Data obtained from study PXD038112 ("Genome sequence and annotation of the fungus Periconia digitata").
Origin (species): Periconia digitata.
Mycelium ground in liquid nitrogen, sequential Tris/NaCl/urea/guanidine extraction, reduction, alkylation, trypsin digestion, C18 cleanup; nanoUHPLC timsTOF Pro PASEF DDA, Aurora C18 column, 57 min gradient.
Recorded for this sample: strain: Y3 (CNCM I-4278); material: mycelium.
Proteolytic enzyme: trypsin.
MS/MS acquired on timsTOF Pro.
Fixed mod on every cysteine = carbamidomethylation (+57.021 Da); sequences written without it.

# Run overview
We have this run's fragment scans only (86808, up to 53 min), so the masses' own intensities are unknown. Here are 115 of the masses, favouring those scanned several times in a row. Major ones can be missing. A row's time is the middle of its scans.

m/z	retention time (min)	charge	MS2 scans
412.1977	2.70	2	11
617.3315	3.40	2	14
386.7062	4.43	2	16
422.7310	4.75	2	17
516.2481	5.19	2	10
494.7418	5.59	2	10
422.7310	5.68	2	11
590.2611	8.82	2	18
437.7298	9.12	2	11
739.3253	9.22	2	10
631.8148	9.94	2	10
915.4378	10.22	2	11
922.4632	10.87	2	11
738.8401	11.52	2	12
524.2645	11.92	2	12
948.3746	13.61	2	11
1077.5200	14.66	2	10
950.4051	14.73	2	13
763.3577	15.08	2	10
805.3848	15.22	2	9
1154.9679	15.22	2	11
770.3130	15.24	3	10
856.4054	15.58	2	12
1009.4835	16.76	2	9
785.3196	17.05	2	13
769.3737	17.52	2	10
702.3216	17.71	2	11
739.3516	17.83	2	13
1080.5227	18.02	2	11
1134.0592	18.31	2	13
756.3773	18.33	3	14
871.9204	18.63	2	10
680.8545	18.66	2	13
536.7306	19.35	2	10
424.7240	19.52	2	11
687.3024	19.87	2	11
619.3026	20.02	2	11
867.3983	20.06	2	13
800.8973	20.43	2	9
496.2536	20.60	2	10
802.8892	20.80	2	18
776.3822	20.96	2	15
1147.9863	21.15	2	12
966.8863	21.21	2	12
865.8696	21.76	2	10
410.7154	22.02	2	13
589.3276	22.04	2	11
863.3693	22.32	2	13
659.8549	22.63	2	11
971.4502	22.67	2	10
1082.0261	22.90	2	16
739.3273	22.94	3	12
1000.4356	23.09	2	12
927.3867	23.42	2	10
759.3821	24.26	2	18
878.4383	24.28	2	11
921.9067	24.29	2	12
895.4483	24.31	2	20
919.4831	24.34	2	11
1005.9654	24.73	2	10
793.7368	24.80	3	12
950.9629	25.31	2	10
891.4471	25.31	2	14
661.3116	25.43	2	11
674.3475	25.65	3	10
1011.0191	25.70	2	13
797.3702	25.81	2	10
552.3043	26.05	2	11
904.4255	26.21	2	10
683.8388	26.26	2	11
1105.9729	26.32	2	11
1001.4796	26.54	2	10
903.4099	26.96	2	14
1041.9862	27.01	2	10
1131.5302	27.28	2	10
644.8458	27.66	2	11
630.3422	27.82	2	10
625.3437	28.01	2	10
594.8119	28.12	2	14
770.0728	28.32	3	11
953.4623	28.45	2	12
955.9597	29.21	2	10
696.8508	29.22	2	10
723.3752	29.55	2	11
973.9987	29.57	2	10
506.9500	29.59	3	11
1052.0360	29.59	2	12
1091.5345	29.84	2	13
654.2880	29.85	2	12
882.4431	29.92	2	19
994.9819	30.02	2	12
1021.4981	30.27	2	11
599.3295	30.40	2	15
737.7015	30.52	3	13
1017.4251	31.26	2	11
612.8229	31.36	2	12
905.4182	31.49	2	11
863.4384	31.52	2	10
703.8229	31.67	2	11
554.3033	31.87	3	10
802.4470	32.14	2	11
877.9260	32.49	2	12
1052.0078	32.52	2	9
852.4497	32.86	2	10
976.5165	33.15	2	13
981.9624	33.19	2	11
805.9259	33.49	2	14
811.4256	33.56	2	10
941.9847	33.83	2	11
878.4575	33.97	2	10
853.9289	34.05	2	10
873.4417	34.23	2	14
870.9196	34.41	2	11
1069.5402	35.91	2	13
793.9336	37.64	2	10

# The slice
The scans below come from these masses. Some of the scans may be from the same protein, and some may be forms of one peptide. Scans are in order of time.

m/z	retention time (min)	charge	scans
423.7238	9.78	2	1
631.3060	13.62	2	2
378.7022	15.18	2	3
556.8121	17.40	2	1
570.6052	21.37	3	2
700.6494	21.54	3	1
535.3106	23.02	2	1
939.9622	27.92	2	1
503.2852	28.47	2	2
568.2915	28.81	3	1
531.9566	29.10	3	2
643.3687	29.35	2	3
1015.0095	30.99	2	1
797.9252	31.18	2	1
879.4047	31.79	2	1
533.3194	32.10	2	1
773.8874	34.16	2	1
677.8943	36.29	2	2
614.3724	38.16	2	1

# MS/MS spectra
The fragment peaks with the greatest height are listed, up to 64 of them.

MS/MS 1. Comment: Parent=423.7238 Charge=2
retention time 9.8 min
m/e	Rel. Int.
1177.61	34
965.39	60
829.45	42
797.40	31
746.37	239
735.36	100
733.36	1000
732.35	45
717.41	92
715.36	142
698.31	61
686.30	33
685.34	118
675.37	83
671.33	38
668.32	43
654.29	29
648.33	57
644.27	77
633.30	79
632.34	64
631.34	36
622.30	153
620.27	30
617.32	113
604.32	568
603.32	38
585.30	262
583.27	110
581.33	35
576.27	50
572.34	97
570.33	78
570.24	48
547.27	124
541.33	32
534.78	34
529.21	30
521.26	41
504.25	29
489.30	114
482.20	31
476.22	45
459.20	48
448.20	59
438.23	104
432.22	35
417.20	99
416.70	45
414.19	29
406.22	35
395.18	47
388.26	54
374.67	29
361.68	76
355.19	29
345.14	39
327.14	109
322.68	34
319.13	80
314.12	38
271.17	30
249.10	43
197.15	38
Interpretation: unknown

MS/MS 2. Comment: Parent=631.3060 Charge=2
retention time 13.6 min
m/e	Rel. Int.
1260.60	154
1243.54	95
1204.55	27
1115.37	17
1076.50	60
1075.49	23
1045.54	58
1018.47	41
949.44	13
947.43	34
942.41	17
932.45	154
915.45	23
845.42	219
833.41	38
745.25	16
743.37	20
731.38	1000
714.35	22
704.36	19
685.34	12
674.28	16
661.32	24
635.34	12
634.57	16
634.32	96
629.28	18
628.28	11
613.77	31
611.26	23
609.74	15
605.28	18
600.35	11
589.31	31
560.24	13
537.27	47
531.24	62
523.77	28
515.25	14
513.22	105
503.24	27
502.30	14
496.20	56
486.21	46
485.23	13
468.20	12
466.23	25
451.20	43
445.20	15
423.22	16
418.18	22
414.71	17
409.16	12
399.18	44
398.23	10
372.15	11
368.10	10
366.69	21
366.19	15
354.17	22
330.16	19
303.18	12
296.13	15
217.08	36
Interpretation: SEISNPPAYGAR
Confidence in the match: high
Source protein: Aspartate aminotransferase (PDIGIT_LOCUS10634, A0A9W4XXC9)
Peak labels: y_7 731.38 | y_8 845.42 | y_9 932.45 | b_5-H2O 513.22 | y_6 634.32 | b_5 531.24 | y_10 1045.54 | y_5 537.27 | b_4-H2O 399.18 | b_2 217.08 | a_5 503.24 | y_4 466.23 | b_6-NH3 611.26 | y_7-NH3 714.35 | b_3 330.16 | b_9-NH3 942.41 | y_8-NH3²⁺ 414.71 | y_8²⁺ 423.22 | y_7²⁺ 366.19 | b_6 628.28

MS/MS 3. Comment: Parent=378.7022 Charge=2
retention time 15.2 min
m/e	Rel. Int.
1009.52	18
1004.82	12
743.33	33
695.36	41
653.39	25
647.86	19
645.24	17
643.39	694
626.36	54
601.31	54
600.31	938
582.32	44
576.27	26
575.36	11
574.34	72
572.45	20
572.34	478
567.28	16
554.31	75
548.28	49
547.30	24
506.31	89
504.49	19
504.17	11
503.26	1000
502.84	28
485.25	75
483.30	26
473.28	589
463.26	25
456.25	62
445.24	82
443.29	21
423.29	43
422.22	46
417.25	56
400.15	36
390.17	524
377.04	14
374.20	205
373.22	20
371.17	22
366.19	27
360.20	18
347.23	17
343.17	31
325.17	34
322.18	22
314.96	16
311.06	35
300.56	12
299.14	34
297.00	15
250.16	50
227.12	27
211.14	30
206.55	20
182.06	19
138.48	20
Interpretation: no confident match

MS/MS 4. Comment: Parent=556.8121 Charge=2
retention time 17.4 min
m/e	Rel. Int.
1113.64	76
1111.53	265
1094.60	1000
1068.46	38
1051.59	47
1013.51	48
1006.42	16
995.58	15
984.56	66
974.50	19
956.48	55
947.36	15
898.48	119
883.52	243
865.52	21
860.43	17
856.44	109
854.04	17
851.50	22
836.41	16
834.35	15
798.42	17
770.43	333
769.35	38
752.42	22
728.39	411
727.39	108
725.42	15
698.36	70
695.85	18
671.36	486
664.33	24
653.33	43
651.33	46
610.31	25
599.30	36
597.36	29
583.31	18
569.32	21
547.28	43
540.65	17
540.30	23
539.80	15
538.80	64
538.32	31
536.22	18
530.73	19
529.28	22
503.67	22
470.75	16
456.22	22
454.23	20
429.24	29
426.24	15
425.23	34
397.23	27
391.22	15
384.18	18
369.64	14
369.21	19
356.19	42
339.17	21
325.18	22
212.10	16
Interpretation: QTIVLENAPK
Confidence in the match: high
Source protein: Uncharacterized protein (PDIGIT_LOCUS5346, A0A9W4UBI1)
Peak labels: y_6 671.36 | y_7 770.43 | y_8 883.52 | y_9 984.56 | b_4-NH3 425.23 | b_5-NH3 538.32 | y_4 429.24 | y_7-H2O 752.42 | b_7 798.42

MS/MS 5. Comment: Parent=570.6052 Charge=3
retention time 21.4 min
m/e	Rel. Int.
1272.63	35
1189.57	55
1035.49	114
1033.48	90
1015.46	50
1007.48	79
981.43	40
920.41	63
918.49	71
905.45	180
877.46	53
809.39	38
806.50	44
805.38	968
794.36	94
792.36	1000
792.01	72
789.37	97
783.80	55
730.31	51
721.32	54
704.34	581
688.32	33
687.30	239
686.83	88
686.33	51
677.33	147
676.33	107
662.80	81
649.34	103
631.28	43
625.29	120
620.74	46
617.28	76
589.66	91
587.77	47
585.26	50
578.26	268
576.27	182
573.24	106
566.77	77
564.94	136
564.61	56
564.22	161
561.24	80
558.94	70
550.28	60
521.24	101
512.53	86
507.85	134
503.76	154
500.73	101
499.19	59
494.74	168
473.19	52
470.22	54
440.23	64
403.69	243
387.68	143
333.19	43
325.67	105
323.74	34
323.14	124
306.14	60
Interpretation: AHNPTGVDLTQDQWK
Confidence in the match: high
Source protein: Aspartate aminotransferase (PDIGIT_LOCUS10634, A0A9W4XXC9)
Peak labels: b_8 792.36 | y_6 805.38 | y_5 704.34 | b_6 578.26 | y_5-NH3 687.30 | y_4 576.27 | b_9 905.45 | b_10-H2O²⁺ 494.74 | b_10²⁺ 503.76 | b_7 677.33 | b_8-H2O²⁺ 387.68 | p-NH3³⁺ 564.94 | b_3 323.14 | b_12²⁺ 625.29 | a_7 649.34 | b_5 521.24 | y_8 1033.48 | b_6-NH3 561.24 | y_9²⁺ 566.77 | p-H2O³⁺ 564.61 | y_10 1189.57 | internal PTGVD 470.22 | internal TQDQ 473.19 | y_5-H2O 686.33 | y_8-H2O 1015.46 | y_2 333.19 | y_11-H2O 1272.63

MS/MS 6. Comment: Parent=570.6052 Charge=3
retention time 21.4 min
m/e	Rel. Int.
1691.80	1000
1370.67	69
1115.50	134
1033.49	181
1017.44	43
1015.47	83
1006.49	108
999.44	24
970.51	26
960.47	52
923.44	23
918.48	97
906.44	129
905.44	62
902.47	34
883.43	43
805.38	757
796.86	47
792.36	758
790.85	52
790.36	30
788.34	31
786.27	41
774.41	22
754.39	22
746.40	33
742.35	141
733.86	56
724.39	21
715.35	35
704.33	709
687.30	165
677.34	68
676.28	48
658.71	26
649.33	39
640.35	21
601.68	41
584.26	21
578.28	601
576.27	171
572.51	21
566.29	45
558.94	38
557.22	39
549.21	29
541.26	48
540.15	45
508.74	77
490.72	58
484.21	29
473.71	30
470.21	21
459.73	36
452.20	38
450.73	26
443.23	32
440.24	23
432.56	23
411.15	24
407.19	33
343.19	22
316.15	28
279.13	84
Same precursor as scan 5 and at about the same time. The peaks in common include scan 5's b_7, b_8, b_9, y_4, y_5, y_6 and y_8.
Interpretation: AHNPTGVDLTQDQWK
Confidence in the match: fairly high
Source protein: Aspartate aminotransferase (PDIGIT_LOCUS10634, A0A9W4XXC9)
Peak labels: b_8 792.36 | y_6 805.38 | y_5 704.33 | y_8 1033.49 | y_4 576.27 | y_5-NH3 687.30 | y_13-H2O²⁺ 742.35 | b_10 1006.49 | y_8-H2O 1015.47 | y_8-NH3²⁺ 508.74 | b_7 677.34 | b_9 905.44 | a_7 649.33 | y_7²⁺ 459.73 | y_7-H2O²⁺ 450.73

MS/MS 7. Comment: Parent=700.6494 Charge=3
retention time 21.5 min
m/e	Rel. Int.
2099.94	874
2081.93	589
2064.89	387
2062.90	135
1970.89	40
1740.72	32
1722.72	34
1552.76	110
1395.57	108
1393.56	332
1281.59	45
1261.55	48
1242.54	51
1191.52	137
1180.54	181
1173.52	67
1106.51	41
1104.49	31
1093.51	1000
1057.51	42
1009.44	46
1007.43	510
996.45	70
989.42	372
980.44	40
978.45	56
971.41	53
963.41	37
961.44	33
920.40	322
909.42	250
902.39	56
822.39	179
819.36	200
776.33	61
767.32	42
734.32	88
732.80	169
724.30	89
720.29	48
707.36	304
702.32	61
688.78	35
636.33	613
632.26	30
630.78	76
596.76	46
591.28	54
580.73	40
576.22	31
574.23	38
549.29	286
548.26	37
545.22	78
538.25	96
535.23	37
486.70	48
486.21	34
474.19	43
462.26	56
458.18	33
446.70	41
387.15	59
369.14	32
Interpretation: AGCFHFVTSPSSDASSTVSR
Confidence in the match: high
Source protein: Aspartate aminotransferase (PDIGIT_LOCUS10634, A0A9W4XXC9)
Peak labels: y_11 1093.51 | p 2099.94 | y_6 636.33 | b_9 1007.43 | b_9-H2O 989.42 | b_13 1393.56 | b_8 920.40 | y_7 707.36 | y_5 549.29 | y_9 909.42 | b_7 819.36 | y_12 1180.54 | y_8 822.39 | b_14²⁺ 732.80 | b_11 1191.52 | y_11-H2O²⁺ 538.25 | b_12-H2O²⁺ 630.78 | y_10 996.45 | b_11-H2O 1173.52 | b_15²⁺ 776.33 | internal PSSD 387.15 | y_10-H2O 978.45 | y_4 462.26 | b_8-H2O 902.39 | b_6 720.29 | y_13 1281.59 | b_15-H2O²⁺ 767.32 | y_9-NH3²⁺ 446.70 | b_19²⁺ 963.41 | internal PSSDA 458.18 | b_10 1104.49

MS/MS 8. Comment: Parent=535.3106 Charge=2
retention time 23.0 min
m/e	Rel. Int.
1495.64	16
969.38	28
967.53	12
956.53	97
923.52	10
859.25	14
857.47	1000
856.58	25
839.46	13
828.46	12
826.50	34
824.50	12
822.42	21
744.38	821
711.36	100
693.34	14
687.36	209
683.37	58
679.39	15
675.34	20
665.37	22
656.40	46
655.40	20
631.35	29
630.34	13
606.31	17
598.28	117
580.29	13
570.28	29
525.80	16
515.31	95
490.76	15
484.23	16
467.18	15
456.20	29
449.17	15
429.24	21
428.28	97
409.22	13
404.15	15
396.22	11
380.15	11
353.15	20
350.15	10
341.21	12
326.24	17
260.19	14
Interpretation: LVLGGDSPAIK
Confidence in the match: high
Source protein: Aspartate aminotransferase (PDIGIT_LOCUS10634, A0A9W4XXC9)
Peak labels: y_9 857.47 | y_8 744.38 | y_7 687.36 | y_4 428.28 | y_10 956.53 | y_5 515.31 | y_9²⁺ 429.24 | b_3 326.24 | y_9-H2O 839.46 | y_6 630.34 | b_10 923.52

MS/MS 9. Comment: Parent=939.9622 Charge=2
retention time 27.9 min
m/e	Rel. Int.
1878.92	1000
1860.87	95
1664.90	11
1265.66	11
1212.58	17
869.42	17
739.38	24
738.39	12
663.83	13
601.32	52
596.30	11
Interpretation: ATAFYLQNTMHPELSR
Confidence in the match: fairly high
Source protein: PPM-type phosphatase domain-containing protein (PDIGIT_LOCUS12939, A0A9W4UPK7)
Peak labels: p 1878.92 | y_5 601.32 | y_10 1212.58 | y_7 869.42 | y_6 738.39

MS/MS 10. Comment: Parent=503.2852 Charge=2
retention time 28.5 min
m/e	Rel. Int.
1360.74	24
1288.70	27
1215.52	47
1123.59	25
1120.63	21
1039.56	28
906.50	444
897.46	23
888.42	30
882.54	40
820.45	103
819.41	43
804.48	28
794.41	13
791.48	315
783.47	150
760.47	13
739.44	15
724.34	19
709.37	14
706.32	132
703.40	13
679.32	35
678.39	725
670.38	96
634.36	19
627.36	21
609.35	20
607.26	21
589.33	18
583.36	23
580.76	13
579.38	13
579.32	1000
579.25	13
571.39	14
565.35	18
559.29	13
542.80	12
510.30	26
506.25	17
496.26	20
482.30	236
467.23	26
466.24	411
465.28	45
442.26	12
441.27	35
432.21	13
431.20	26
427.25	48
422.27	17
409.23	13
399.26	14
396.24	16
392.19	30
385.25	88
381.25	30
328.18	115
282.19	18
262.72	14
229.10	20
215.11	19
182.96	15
Interpretation: VDLVIGAYR
Confidence in the match: high
Source protein: Aspartate aminotransferase (PDIGIT_LOCUS10634, A0A9W4XXC9)
Peak labels: y_5 579.32 | y_6 678.39 | y_8 906.50 | y_4 466.24 | y_7 791.48 | b_3 328.18 | b_4 427.25 | internal DLVI 441.27 | y_3-NH3 392.19 | y_7²⁺ 396.24 | a_4 399.26
Likely co-fragmented peptide: EAWTHVISTPPLR (3+), giving y_3 385.25 | y_4 482.30 | y_5 583.36 | y_6 670.38 | b_6 724.34 | y_7 783.47

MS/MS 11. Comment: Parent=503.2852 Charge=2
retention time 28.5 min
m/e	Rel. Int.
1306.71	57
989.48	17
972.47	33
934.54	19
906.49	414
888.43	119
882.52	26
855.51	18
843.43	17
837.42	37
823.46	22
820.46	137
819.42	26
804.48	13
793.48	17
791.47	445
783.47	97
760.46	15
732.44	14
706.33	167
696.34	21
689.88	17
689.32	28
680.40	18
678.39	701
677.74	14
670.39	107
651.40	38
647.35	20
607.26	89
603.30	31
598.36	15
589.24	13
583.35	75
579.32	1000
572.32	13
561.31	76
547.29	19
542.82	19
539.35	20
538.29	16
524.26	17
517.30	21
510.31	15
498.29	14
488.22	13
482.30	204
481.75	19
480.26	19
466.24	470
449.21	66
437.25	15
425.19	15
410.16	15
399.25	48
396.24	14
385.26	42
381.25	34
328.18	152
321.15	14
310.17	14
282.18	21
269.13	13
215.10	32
Same precursor as scan 10 and at about the same time. Recurring here: that scan's b_3, y_4, y_5, y_6, y_7, y_7²⁺ and y_8.
Interpretation: VDLVIGAYR
Confidence in the match: high
Source protein: Aspartate aminotransferase (PDIGIT_LOCUS10634, A0A9W4XXC9)
Peak labels: y_5 579.32 | y_6 678.39 | y_4 466.24 | y_7 791.47 | y_8 906.49 | b_3 328.18 | y_4-NH3 449.21 | b_2 215.10 | b_3-H2O 310.17 | y_2-NH3 321.15 | y_7²⁺ 396.24
Likely co-fragmented peptide: EAWTHVISTPPLR (3+), giving y_4 482.30 | y_5 583.35 | y_6 670.39 | y_7 783.47 | b_7 837.42 | y_11 1306.71

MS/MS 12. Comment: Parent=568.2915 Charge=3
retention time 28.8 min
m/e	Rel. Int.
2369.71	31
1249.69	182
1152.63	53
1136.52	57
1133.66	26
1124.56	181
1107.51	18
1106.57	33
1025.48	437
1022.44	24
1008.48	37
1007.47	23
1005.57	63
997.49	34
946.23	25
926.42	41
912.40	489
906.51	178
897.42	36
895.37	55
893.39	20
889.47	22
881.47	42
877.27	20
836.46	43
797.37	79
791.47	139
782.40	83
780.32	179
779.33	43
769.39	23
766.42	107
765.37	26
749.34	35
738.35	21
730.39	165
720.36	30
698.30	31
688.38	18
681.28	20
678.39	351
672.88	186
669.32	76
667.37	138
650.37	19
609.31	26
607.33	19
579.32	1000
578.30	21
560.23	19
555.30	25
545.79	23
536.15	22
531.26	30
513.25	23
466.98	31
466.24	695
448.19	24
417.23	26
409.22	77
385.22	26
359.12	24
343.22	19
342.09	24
Compared with scan 10, this peptide measures about 697.30 Da heavier. Recurring here: scan 10's y_4, y_5, y_6, y_7 and y_8. Shifted by that mass: scan 10's b_3 to 1025.48 (b_9 here), b_4 to 1124.56 (b_10 here).
Interpretation: DQDPNKVDLVIGAYR
Confidence in the match: high
Source protein: Aspartate aminotransferase (PDIGIT_LOCUS10634, A0A9W4XXC9)
Peak labels: y_5 579.32 | y_4 466.24 | b_8 912.40 | b_9 1025.48 | y_6 678.39 | y_12²⁺ 672.88 | b_10 1124.56 | y_8 906.51 | y_13²⁺ 730.39 | y_7 791.47 | internal PNKVDL 667.37 | b_7 797.37 | y_3 409.22 | y_9 1005.57 | b_8-NH3 895.37 | a_9 997.49 | b_6 698.30 | y_10 1133.66 | b_8-NH3²⁺ 448.19 | b_3-NH3 342.09 | b_9-H2O 1007.47 | b_9²⁺ 513.25 | y_8-NH3 889.47 | b_6-NH3 681.28 | b_10-NH3 1107.51

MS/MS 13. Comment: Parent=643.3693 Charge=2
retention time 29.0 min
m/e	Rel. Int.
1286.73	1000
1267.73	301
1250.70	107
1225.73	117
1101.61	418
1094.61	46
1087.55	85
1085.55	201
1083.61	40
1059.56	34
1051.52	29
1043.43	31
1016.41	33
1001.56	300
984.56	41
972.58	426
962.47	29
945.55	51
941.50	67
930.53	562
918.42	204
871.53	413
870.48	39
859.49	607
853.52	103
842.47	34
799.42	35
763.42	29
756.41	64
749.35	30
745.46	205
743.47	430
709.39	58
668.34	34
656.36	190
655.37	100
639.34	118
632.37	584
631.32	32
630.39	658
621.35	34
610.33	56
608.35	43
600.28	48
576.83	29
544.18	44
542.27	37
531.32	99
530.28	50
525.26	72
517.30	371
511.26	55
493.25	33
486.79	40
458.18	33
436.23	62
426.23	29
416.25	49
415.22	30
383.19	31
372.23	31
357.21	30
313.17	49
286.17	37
Interpretation: ALETQIITLQR
Confidence in the match: high
Source protein: Uncharacterized protein (PDIGIT_LOCUS5346, A0A9W4UBI1)
Peak labels: y_5 630.39 | y_6 743.47 | y_8 972.58 | y_9 1101.61 | y_7 871.53 | y_4 517.30 | b_6 656.36 | y_7-H2O 853.52 | b_5-H2O 525.26 | y_8²⁺ 486.79 | y_9-H2O 1083.61 | b_8 870.48 | a_3 286.17 | b_4 415.22
Likely co-fragmented peptide: AITAANITSLGVR (2+), giving b_4 357.21 | y_5 531.32 | y_6 632.37 | b_7 655.37 | y_7 745.46 | b_8 756.41 | y_8 859.49 | y_9 930.53 | y_10 1001.56

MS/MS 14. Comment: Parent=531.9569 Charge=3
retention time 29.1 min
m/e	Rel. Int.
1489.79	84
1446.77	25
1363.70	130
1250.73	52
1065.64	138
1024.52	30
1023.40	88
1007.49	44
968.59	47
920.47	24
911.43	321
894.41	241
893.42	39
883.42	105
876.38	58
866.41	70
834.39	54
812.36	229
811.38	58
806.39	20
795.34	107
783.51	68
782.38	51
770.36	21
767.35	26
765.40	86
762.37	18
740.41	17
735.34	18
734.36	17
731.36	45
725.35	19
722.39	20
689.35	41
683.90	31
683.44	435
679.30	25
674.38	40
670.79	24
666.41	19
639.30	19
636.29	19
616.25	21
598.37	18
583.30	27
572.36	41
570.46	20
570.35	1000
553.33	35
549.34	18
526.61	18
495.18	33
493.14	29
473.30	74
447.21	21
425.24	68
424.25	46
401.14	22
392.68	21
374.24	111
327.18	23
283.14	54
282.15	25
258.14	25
Interpretation: DNNGKPWVLPVVQK
Confidence in the match: high
Source protein: Aspartate aminotransferase (PDIGIT_LOCUS10634, A0A9W4XXC9)
Peak labels: y_5 570.35 | y_6 683.44 | b_8 911.43 | b_8-NH3 894.41 | b_7 812.36 | y_9 1065.64 | y_3 374.24 | y_4 473.30 | y_8 968.59 | internal PVVQ 424.25 | b_9-NH3 1007.49 | y_12-NH3²⁺ 674.38 | b_8-H2O 893.42 | y_5-NH3 553.33 | b_9 1024.52 | y_2-NH3 258.14 | b_4 401.14 | b_8-H2O²⁺ 447.21 | y_6-NH3 666.41

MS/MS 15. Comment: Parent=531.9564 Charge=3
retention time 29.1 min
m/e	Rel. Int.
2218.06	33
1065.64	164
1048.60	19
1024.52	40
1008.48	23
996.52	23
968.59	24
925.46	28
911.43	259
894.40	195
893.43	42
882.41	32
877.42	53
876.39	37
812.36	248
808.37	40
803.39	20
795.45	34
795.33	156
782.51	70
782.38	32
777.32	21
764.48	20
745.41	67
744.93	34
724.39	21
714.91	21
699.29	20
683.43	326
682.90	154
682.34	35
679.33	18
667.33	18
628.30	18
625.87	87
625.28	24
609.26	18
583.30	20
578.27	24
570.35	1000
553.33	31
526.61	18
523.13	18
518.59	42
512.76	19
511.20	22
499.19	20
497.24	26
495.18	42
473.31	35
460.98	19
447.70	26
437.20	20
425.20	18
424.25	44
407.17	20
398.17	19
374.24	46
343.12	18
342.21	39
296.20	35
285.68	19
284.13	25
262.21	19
Same precursor as scan 14 and at about the same time. Shared peaks include scan 14's b_7, b_8, b_9, y_3, y_4, y_5, y_8 and y_9.
Interpretation: DNNGKPWVLPVVQK
Confidence in the match: high
Source protein: Aspartate aminotransferase (PDIGIT_LOCUS10634, A0A9W4XXC9)
Peak labels: y_5 570.35 | b_8 911.43 | b_7 812.36 | b_8-NH3 894.40 | y_9 1065.64 | b_7-NH3 795.33 | y_12²⁺ 682.90 | y_7 782.51 | y_3 374.24 | internal PVVQ 424.25 | b_8-H2O 893.43 | b_9 1024.52 | internal PVV 296.20 | y_4 473.31 | y_5-NH3 553.33 | b_8-NH3²⁺ 447.70 | y_8 968.59 | a_9 996.52 | b_13²⁺ 724.39 | y_9-NH3 1048.60 | b_9²⁺ 512.76 | y_5²⁺ 285.68 | b_7-NH3²⁺ 398.17 | b_6-NH3 609.26

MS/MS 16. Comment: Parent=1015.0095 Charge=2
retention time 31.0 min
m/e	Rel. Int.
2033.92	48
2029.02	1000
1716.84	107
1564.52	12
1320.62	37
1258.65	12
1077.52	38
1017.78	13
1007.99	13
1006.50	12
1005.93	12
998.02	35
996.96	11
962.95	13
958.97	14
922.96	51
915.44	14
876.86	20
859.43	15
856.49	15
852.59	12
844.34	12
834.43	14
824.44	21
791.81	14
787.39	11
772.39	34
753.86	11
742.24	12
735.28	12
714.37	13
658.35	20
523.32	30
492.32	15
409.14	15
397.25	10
Interpretation: IAQPLSVDQTGFNPSEVAR
Confidence in the match: fairly high
Source protein: PPM-type phosphatase domain-containing protein (PDIGIT_LOCUS12939, A0A9W4UPK7)
Peak labels: p 2029.02 | y_16 1716.84 | y_17²⁺ 922.96 | y_10 1077.52 | y_12 1320.62 | y_7 772.39 | b_5 523.32 | b_8 824.44 | y_6 658.35 | p-NH3²⁺ 1006.50 | y_14²⁺ 753.86

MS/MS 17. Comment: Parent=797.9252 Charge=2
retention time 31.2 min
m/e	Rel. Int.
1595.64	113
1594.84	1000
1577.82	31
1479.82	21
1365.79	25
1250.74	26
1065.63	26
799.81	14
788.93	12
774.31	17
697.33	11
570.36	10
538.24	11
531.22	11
Interpretation: DNN[Deamidated]GKPWVLPVVQK
Confidence in the match: fairly high
Source protein: Aspartate aminotransferase (PDIGIT_LOCUS10634, A0A9W4XXC9)
Peak labels: p 1594.84 | y_9 1065.63 | y_11 1250.74 | y_12 1365.79 | y_13 1479.82 | p-H2O²⁺ 788.93 | y_5 570.36

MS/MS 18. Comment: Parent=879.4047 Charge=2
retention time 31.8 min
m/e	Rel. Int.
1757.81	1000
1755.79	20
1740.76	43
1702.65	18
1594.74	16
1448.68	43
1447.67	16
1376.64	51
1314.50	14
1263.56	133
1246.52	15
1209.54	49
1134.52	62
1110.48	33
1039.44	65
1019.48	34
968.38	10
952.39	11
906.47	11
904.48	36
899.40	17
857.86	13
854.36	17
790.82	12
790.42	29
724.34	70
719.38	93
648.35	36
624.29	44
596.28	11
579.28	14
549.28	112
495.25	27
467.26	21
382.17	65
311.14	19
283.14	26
Interpretation: YFAIEDDNAAVCLTR
Confidence in the match: high
Source protein: PPM-type phosphatase domain-containing protein (PDIGIT_LOCUS12939, A0A9W4UPK7)
Peak labels: p 1757.81 | y_11 1263.56 | y_4 549.28 | y_6 719.38 | y_13²⁺ 724.34 | b_9 1039.44 | b_3 382.17 | y_10 1134.52 | y_12 1376.64 | b_11 1209.54 | b_5 624.29 | y_5 648.35 | y_8 904.48 | y_9 1019.48 | b_10 1110.48 | y_7 790.42 | b_4 495.25 | a_2 283.14 | a_4 467.26 | b_2 311.14 | b_7 854.36 | y_14 1594.74 | y_13 1447.67 | y_11-NH3 1246.52 | b_8 968.38

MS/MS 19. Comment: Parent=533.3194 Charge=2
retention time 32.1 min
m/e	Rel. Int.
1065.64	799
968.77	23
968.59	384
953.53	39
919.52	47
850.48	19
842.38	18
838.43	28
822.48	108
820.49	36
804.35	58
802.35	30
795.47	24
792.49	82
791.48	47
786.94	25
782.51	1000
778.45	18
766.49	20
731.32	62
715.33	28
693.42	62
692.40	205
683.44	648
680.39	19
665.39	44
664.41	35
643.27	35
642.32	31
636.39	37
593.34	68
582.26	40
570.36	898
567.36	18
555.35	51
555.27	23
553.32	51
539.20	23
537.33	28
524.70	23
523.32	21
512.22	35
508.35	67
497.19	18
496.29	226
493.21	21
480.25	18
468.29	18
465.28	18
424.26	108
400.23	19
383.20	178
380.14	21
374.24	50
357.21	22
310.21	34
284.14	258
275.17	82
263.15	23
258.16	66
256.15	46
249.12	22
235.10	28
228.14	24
Against scan 15, the neutral mass is about 528.22 Da lighter. Shared peaks include scan 15's y_3, y_5, y_7 and y_8. Shifted by that mass: scan 15's b_7 to 284.14 (b_2 here), b_8 to 383.20 (b_3 here), b_9 to 496.29 (b_4 here).
Interpretation: PWVLPVVQK
Confidence in the match: high
Source protein: Aspartate aminotransferase (PDIGIT_LOCUS10634, A0A9W4XXC9)
Peak labels: y_7 782.51 | y_5 570.36 | p 1065.64 | y_6 683.44 | y_8 968.59 | b_2 284.14 | b_4 496.29 | b_6 692.40 | b_3 383.20 | y_2 275.17 | b_5 593.34 | y_5-NH3 553.32 | y_3 374.24 | b_7 791.48 | b_8 919.52 | a_2 256.15 | internal VLP 310.21 | y_3-NH3 357.21 | a_4 468.29

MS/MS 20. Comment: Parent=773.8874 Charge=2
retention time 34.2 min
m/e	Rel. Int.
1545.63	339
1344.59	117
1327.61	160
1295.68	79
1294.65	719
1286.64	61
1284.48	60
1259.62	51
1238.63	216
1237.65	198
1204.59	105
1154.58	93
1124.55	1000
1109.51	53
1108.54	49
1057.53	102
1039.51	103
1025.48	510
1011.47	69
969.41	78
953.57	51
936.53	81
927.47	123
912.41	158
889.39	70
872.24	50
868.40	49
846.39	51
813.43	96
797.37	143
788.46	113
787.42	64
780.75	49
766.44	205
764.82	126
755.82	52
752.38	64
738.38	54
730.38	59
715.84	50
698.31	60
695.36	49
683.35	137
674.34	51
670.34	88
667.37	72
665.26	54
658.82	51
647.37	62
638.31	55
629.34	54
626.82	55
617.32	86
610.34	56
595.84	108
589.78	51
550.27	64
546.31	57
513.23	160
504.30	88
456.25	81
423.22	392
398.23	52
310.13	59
Compared with scan 12, the neutral mass is about 156.09 Da lighter. Shared peaks include that scan's b_6, b_7, b_8, b_9 and b_10. Moved by the same mass: scan 12's y_5 to 423.22 (y_4 here).
Interpretation: DQDPNKVDLVIGAY
Confidence in the match: high
Source protein: Aspartate aminotransferase (PDIGIT_LOCUS10634, A0A9W4XXC9)
Peak labels: b_10 1124.55 | b_12 1294.65 | b_9 1025.48 | y_4 423.22 | b_11 1237.65 | b_8 912.41 | b_7 797.37 | b_13²⁺ 683.35 | y_12-NH3 1286.64 | b_6 698.31 | y_10²⁺ 546.31 | b_13-H2O²⁺ 674.34

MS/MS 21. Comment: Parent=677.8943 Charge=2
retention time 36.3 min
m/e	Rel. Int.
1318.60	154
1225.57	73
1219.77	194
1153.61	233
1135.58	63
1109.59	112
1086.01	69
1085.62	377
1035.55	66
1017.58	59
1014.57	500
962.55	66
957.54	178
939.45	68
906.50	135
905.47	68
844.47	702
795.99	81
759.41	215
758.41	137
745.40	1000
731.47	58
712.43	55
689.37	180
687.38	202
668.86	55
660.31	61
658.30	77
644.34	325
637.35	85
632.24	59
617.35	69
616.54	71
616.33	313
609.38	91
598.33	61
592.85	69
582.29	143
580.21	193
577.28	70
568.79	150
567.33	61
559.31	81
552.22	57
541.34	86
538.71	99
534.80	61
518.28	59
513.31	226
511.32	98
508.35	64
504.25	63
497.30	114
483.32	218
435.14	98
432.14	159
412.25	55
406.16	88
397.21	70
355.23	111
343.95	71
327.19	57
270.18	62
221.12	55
Interpretation: GLVAGLVTMGLPAR
Confidence in the match: high
Source protein: PPM-type phosphatase domain-containing protein (PDIGIT_LOCUS12939, A0A9W4UPK7)
Peak labels: y_7 745.40 | y_8 844.47 | y_10 1014.57 | y_11 1085.62 | y_6 644.34 | y_5 513.31 | a_6 483.32 | y_9 957.54 | b_6 511.32 | y_12²⁺ 592.85 | b_3 270.18 | y_11-NH3²⁺ 534.80

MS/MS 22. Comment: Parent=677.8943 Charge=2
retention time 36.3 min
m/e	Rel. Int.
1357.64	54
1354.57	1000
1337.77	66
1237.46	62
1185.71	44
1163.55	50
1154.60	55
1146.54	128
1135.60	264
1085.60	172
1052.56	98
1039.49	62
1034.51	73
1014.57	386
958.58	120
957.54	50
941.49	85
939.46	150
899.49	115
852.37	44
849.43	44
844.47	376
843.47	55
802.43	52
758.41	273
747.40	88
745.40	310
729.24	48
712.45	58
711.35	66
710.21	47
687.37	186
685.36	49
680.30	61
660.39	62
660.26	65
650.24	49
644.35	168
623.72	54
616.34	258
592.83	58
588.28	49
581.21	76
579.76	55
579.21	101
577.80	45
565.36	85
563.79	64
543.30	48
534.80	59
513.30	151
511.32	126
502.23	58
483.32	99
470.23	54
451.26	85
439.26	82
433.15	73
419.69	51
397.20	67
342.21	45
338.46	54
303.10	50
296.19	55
Same precursor as scan 21 and at about the same time. Shared peaks include that scan's b_6, y_5, y_6, y_7, y_8, y_9, y_10 and y_11.
Interpretation: GLVAGLVTMGLPAR
Confidence in the match: high
Source protein: PPM-type phosphatase domain-containing protein (PDIGIT_LOCUS12939, A0A9W4UPK7)
Peak labels: y_10 1014.57 | y_8 844.47 | y_7 745.40 | y_11 1085.60 | y_6 644.35 | y_5 513.30 | b_6 511.32 | b_10 899.49 | a_6 483.32 | y_4-NH3 439.26 | y_11-NH3²⁺ 534.80 | y_12²⁺ 592.83 | y_9 957.54 | y_11²⁺ 543.30

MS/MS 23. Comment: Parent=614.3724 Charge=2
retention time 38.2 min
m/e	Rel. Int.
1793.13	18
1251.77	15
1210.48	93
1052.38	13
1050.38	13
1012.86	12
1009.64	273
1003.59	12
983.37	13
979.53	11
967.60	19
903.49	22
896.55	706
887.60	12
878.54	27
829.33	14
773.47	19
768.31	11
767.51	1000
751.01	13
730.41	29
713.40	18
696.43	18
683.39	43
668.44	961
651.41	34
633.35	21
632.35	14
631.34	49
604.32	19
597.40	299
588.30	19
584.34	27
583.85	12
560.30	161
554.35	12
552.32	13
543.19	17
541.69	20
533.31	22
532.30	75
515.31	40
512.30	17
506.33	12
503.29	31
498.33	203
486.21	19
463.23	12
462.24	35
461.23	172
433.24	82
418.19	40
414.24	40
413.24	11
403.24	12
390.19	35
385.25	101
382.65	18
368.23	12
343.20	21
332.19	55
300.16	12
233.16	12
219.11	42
Interpretation: AFLEVAVLPLR
Confidence in the match: high
Source protein: MARVEL domain-containing protein (PDIGIT_LOCUS1857, A0A9W4XEE6)
Peak labels: y_7 767.51 | y_6 668.44 | y_8 896.55 | y_5 597.40 | y_9 1009.64 | y_4 498.33 | b_4 461.23 | b_5 560.30 | y_3 385.25 | b_3 332.19 | b_6 631.34 | b_2 219.11 | y_6-NH3 651.41 | b_7 730.41 | y_8-H2O 878.54 | y_3-NH3 368.23 | internal EVA 300.16 | internal LEVA 413.24

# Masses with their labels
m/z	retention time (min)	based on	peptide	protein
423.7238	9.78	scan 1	unlabelled	-
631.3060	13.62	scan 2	SEISNPPAYGAR	Aspartate aminotransferase (A0A9W4XXC9)
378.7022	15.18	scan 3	unlabelled	-
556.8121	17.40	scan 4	QTIVLENAPK	Uncharacterized protein (A0A9W4UBI1)
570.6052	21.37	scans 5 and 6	AHNPTGVDLTQDQWK	Aspartate aminotransferase (A0A9W4XXC9)
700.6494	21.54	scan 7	AGCFHFVTSPSSDASSTVSR	Aspartate aminotransferase (A0A9W4XXC9)
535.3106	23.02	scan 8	LVLGGDSPAIK	Aspartate aminotransferase (A0A9W4XXC9)
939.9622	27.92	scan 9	ATAFYLQNTMHPELSR	PPM-type phosphatase domain-containing protein (A0A9W4UPK7)
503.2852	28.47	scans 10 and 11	VDLVIGAYR	Aspartate aminotransferase (A0A9W4XXC9)
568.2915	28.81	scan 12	DQDPNKVDLVIGAYR	Aspartate aminotransferase (A0A9W4XXC9)
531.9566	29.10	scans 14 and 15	DNNGKPWVLPVVQK	Aspartate aminotransferase (A0A9W4XXC9)
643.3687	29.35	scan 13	ALETQIITLQR	Uncharacterized protein (A0A9W4UBI1)
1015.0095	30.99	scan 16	IAQPLSVDQTGFNPSEVAR	PPM-type phosphatase domain-containing protein (A0A9W4UPK7)
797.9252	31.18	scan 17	DNN[Deamidated]GKPWVLPVVQK	Aspartate aminotransferase (A0A9W4XXC9)
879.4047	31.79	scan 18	YFAIEDDNAAVCLTR	PPM-type phosphatase domain-containing protein (A0A9W4UPK7)
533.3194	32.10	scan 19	PWVLPVVQK	Aspartate aminotransferase (A0A9W4XXC9)
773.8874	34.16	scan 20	DQDPNKVDLVIGAY	Aspartate aminotransferase (A0A9W4XXC9)
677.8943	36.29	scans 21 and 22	GLVAGLVTMGLPAR	PPM-type phosphatase domain-containing protein (A0A9W4UPK7)
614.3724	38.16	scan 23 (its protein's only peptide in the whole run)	AFLEVAVLPLR	MARVEL domain-containing protein (A0A9W4XEE6) (rests on one peptide)

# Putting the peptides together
- Scans 2, 5, 6, 7, 8, 10, 11, 12, 14, 15, 17, 19 and 20: 9 peptides of Aspartate aminotransferase (PDIGIT_LOCUS10634, A0A9W4XXC9). These scans cover residues 64-92, 123-133, 226-240, 301-320 and 331-342 of its 449 residues.
- Scans 4 and 13: 2 peptides of Uncharacterized protein (PDIGIT_LOCUS5346, A0A9W4UBI1). These scans cover residues 544-553 and 664-674 of its 787 residues.
- Scans 9, 16, 18, 21 and 22: 4 peptides of PPM-type phosphatase domain-containing protein (PDIGIT_LOCUS12939, A0A9W4UPK7). These scans cover residues 264-279, 374-392, 554-568 and 577-590 of its 628 residues.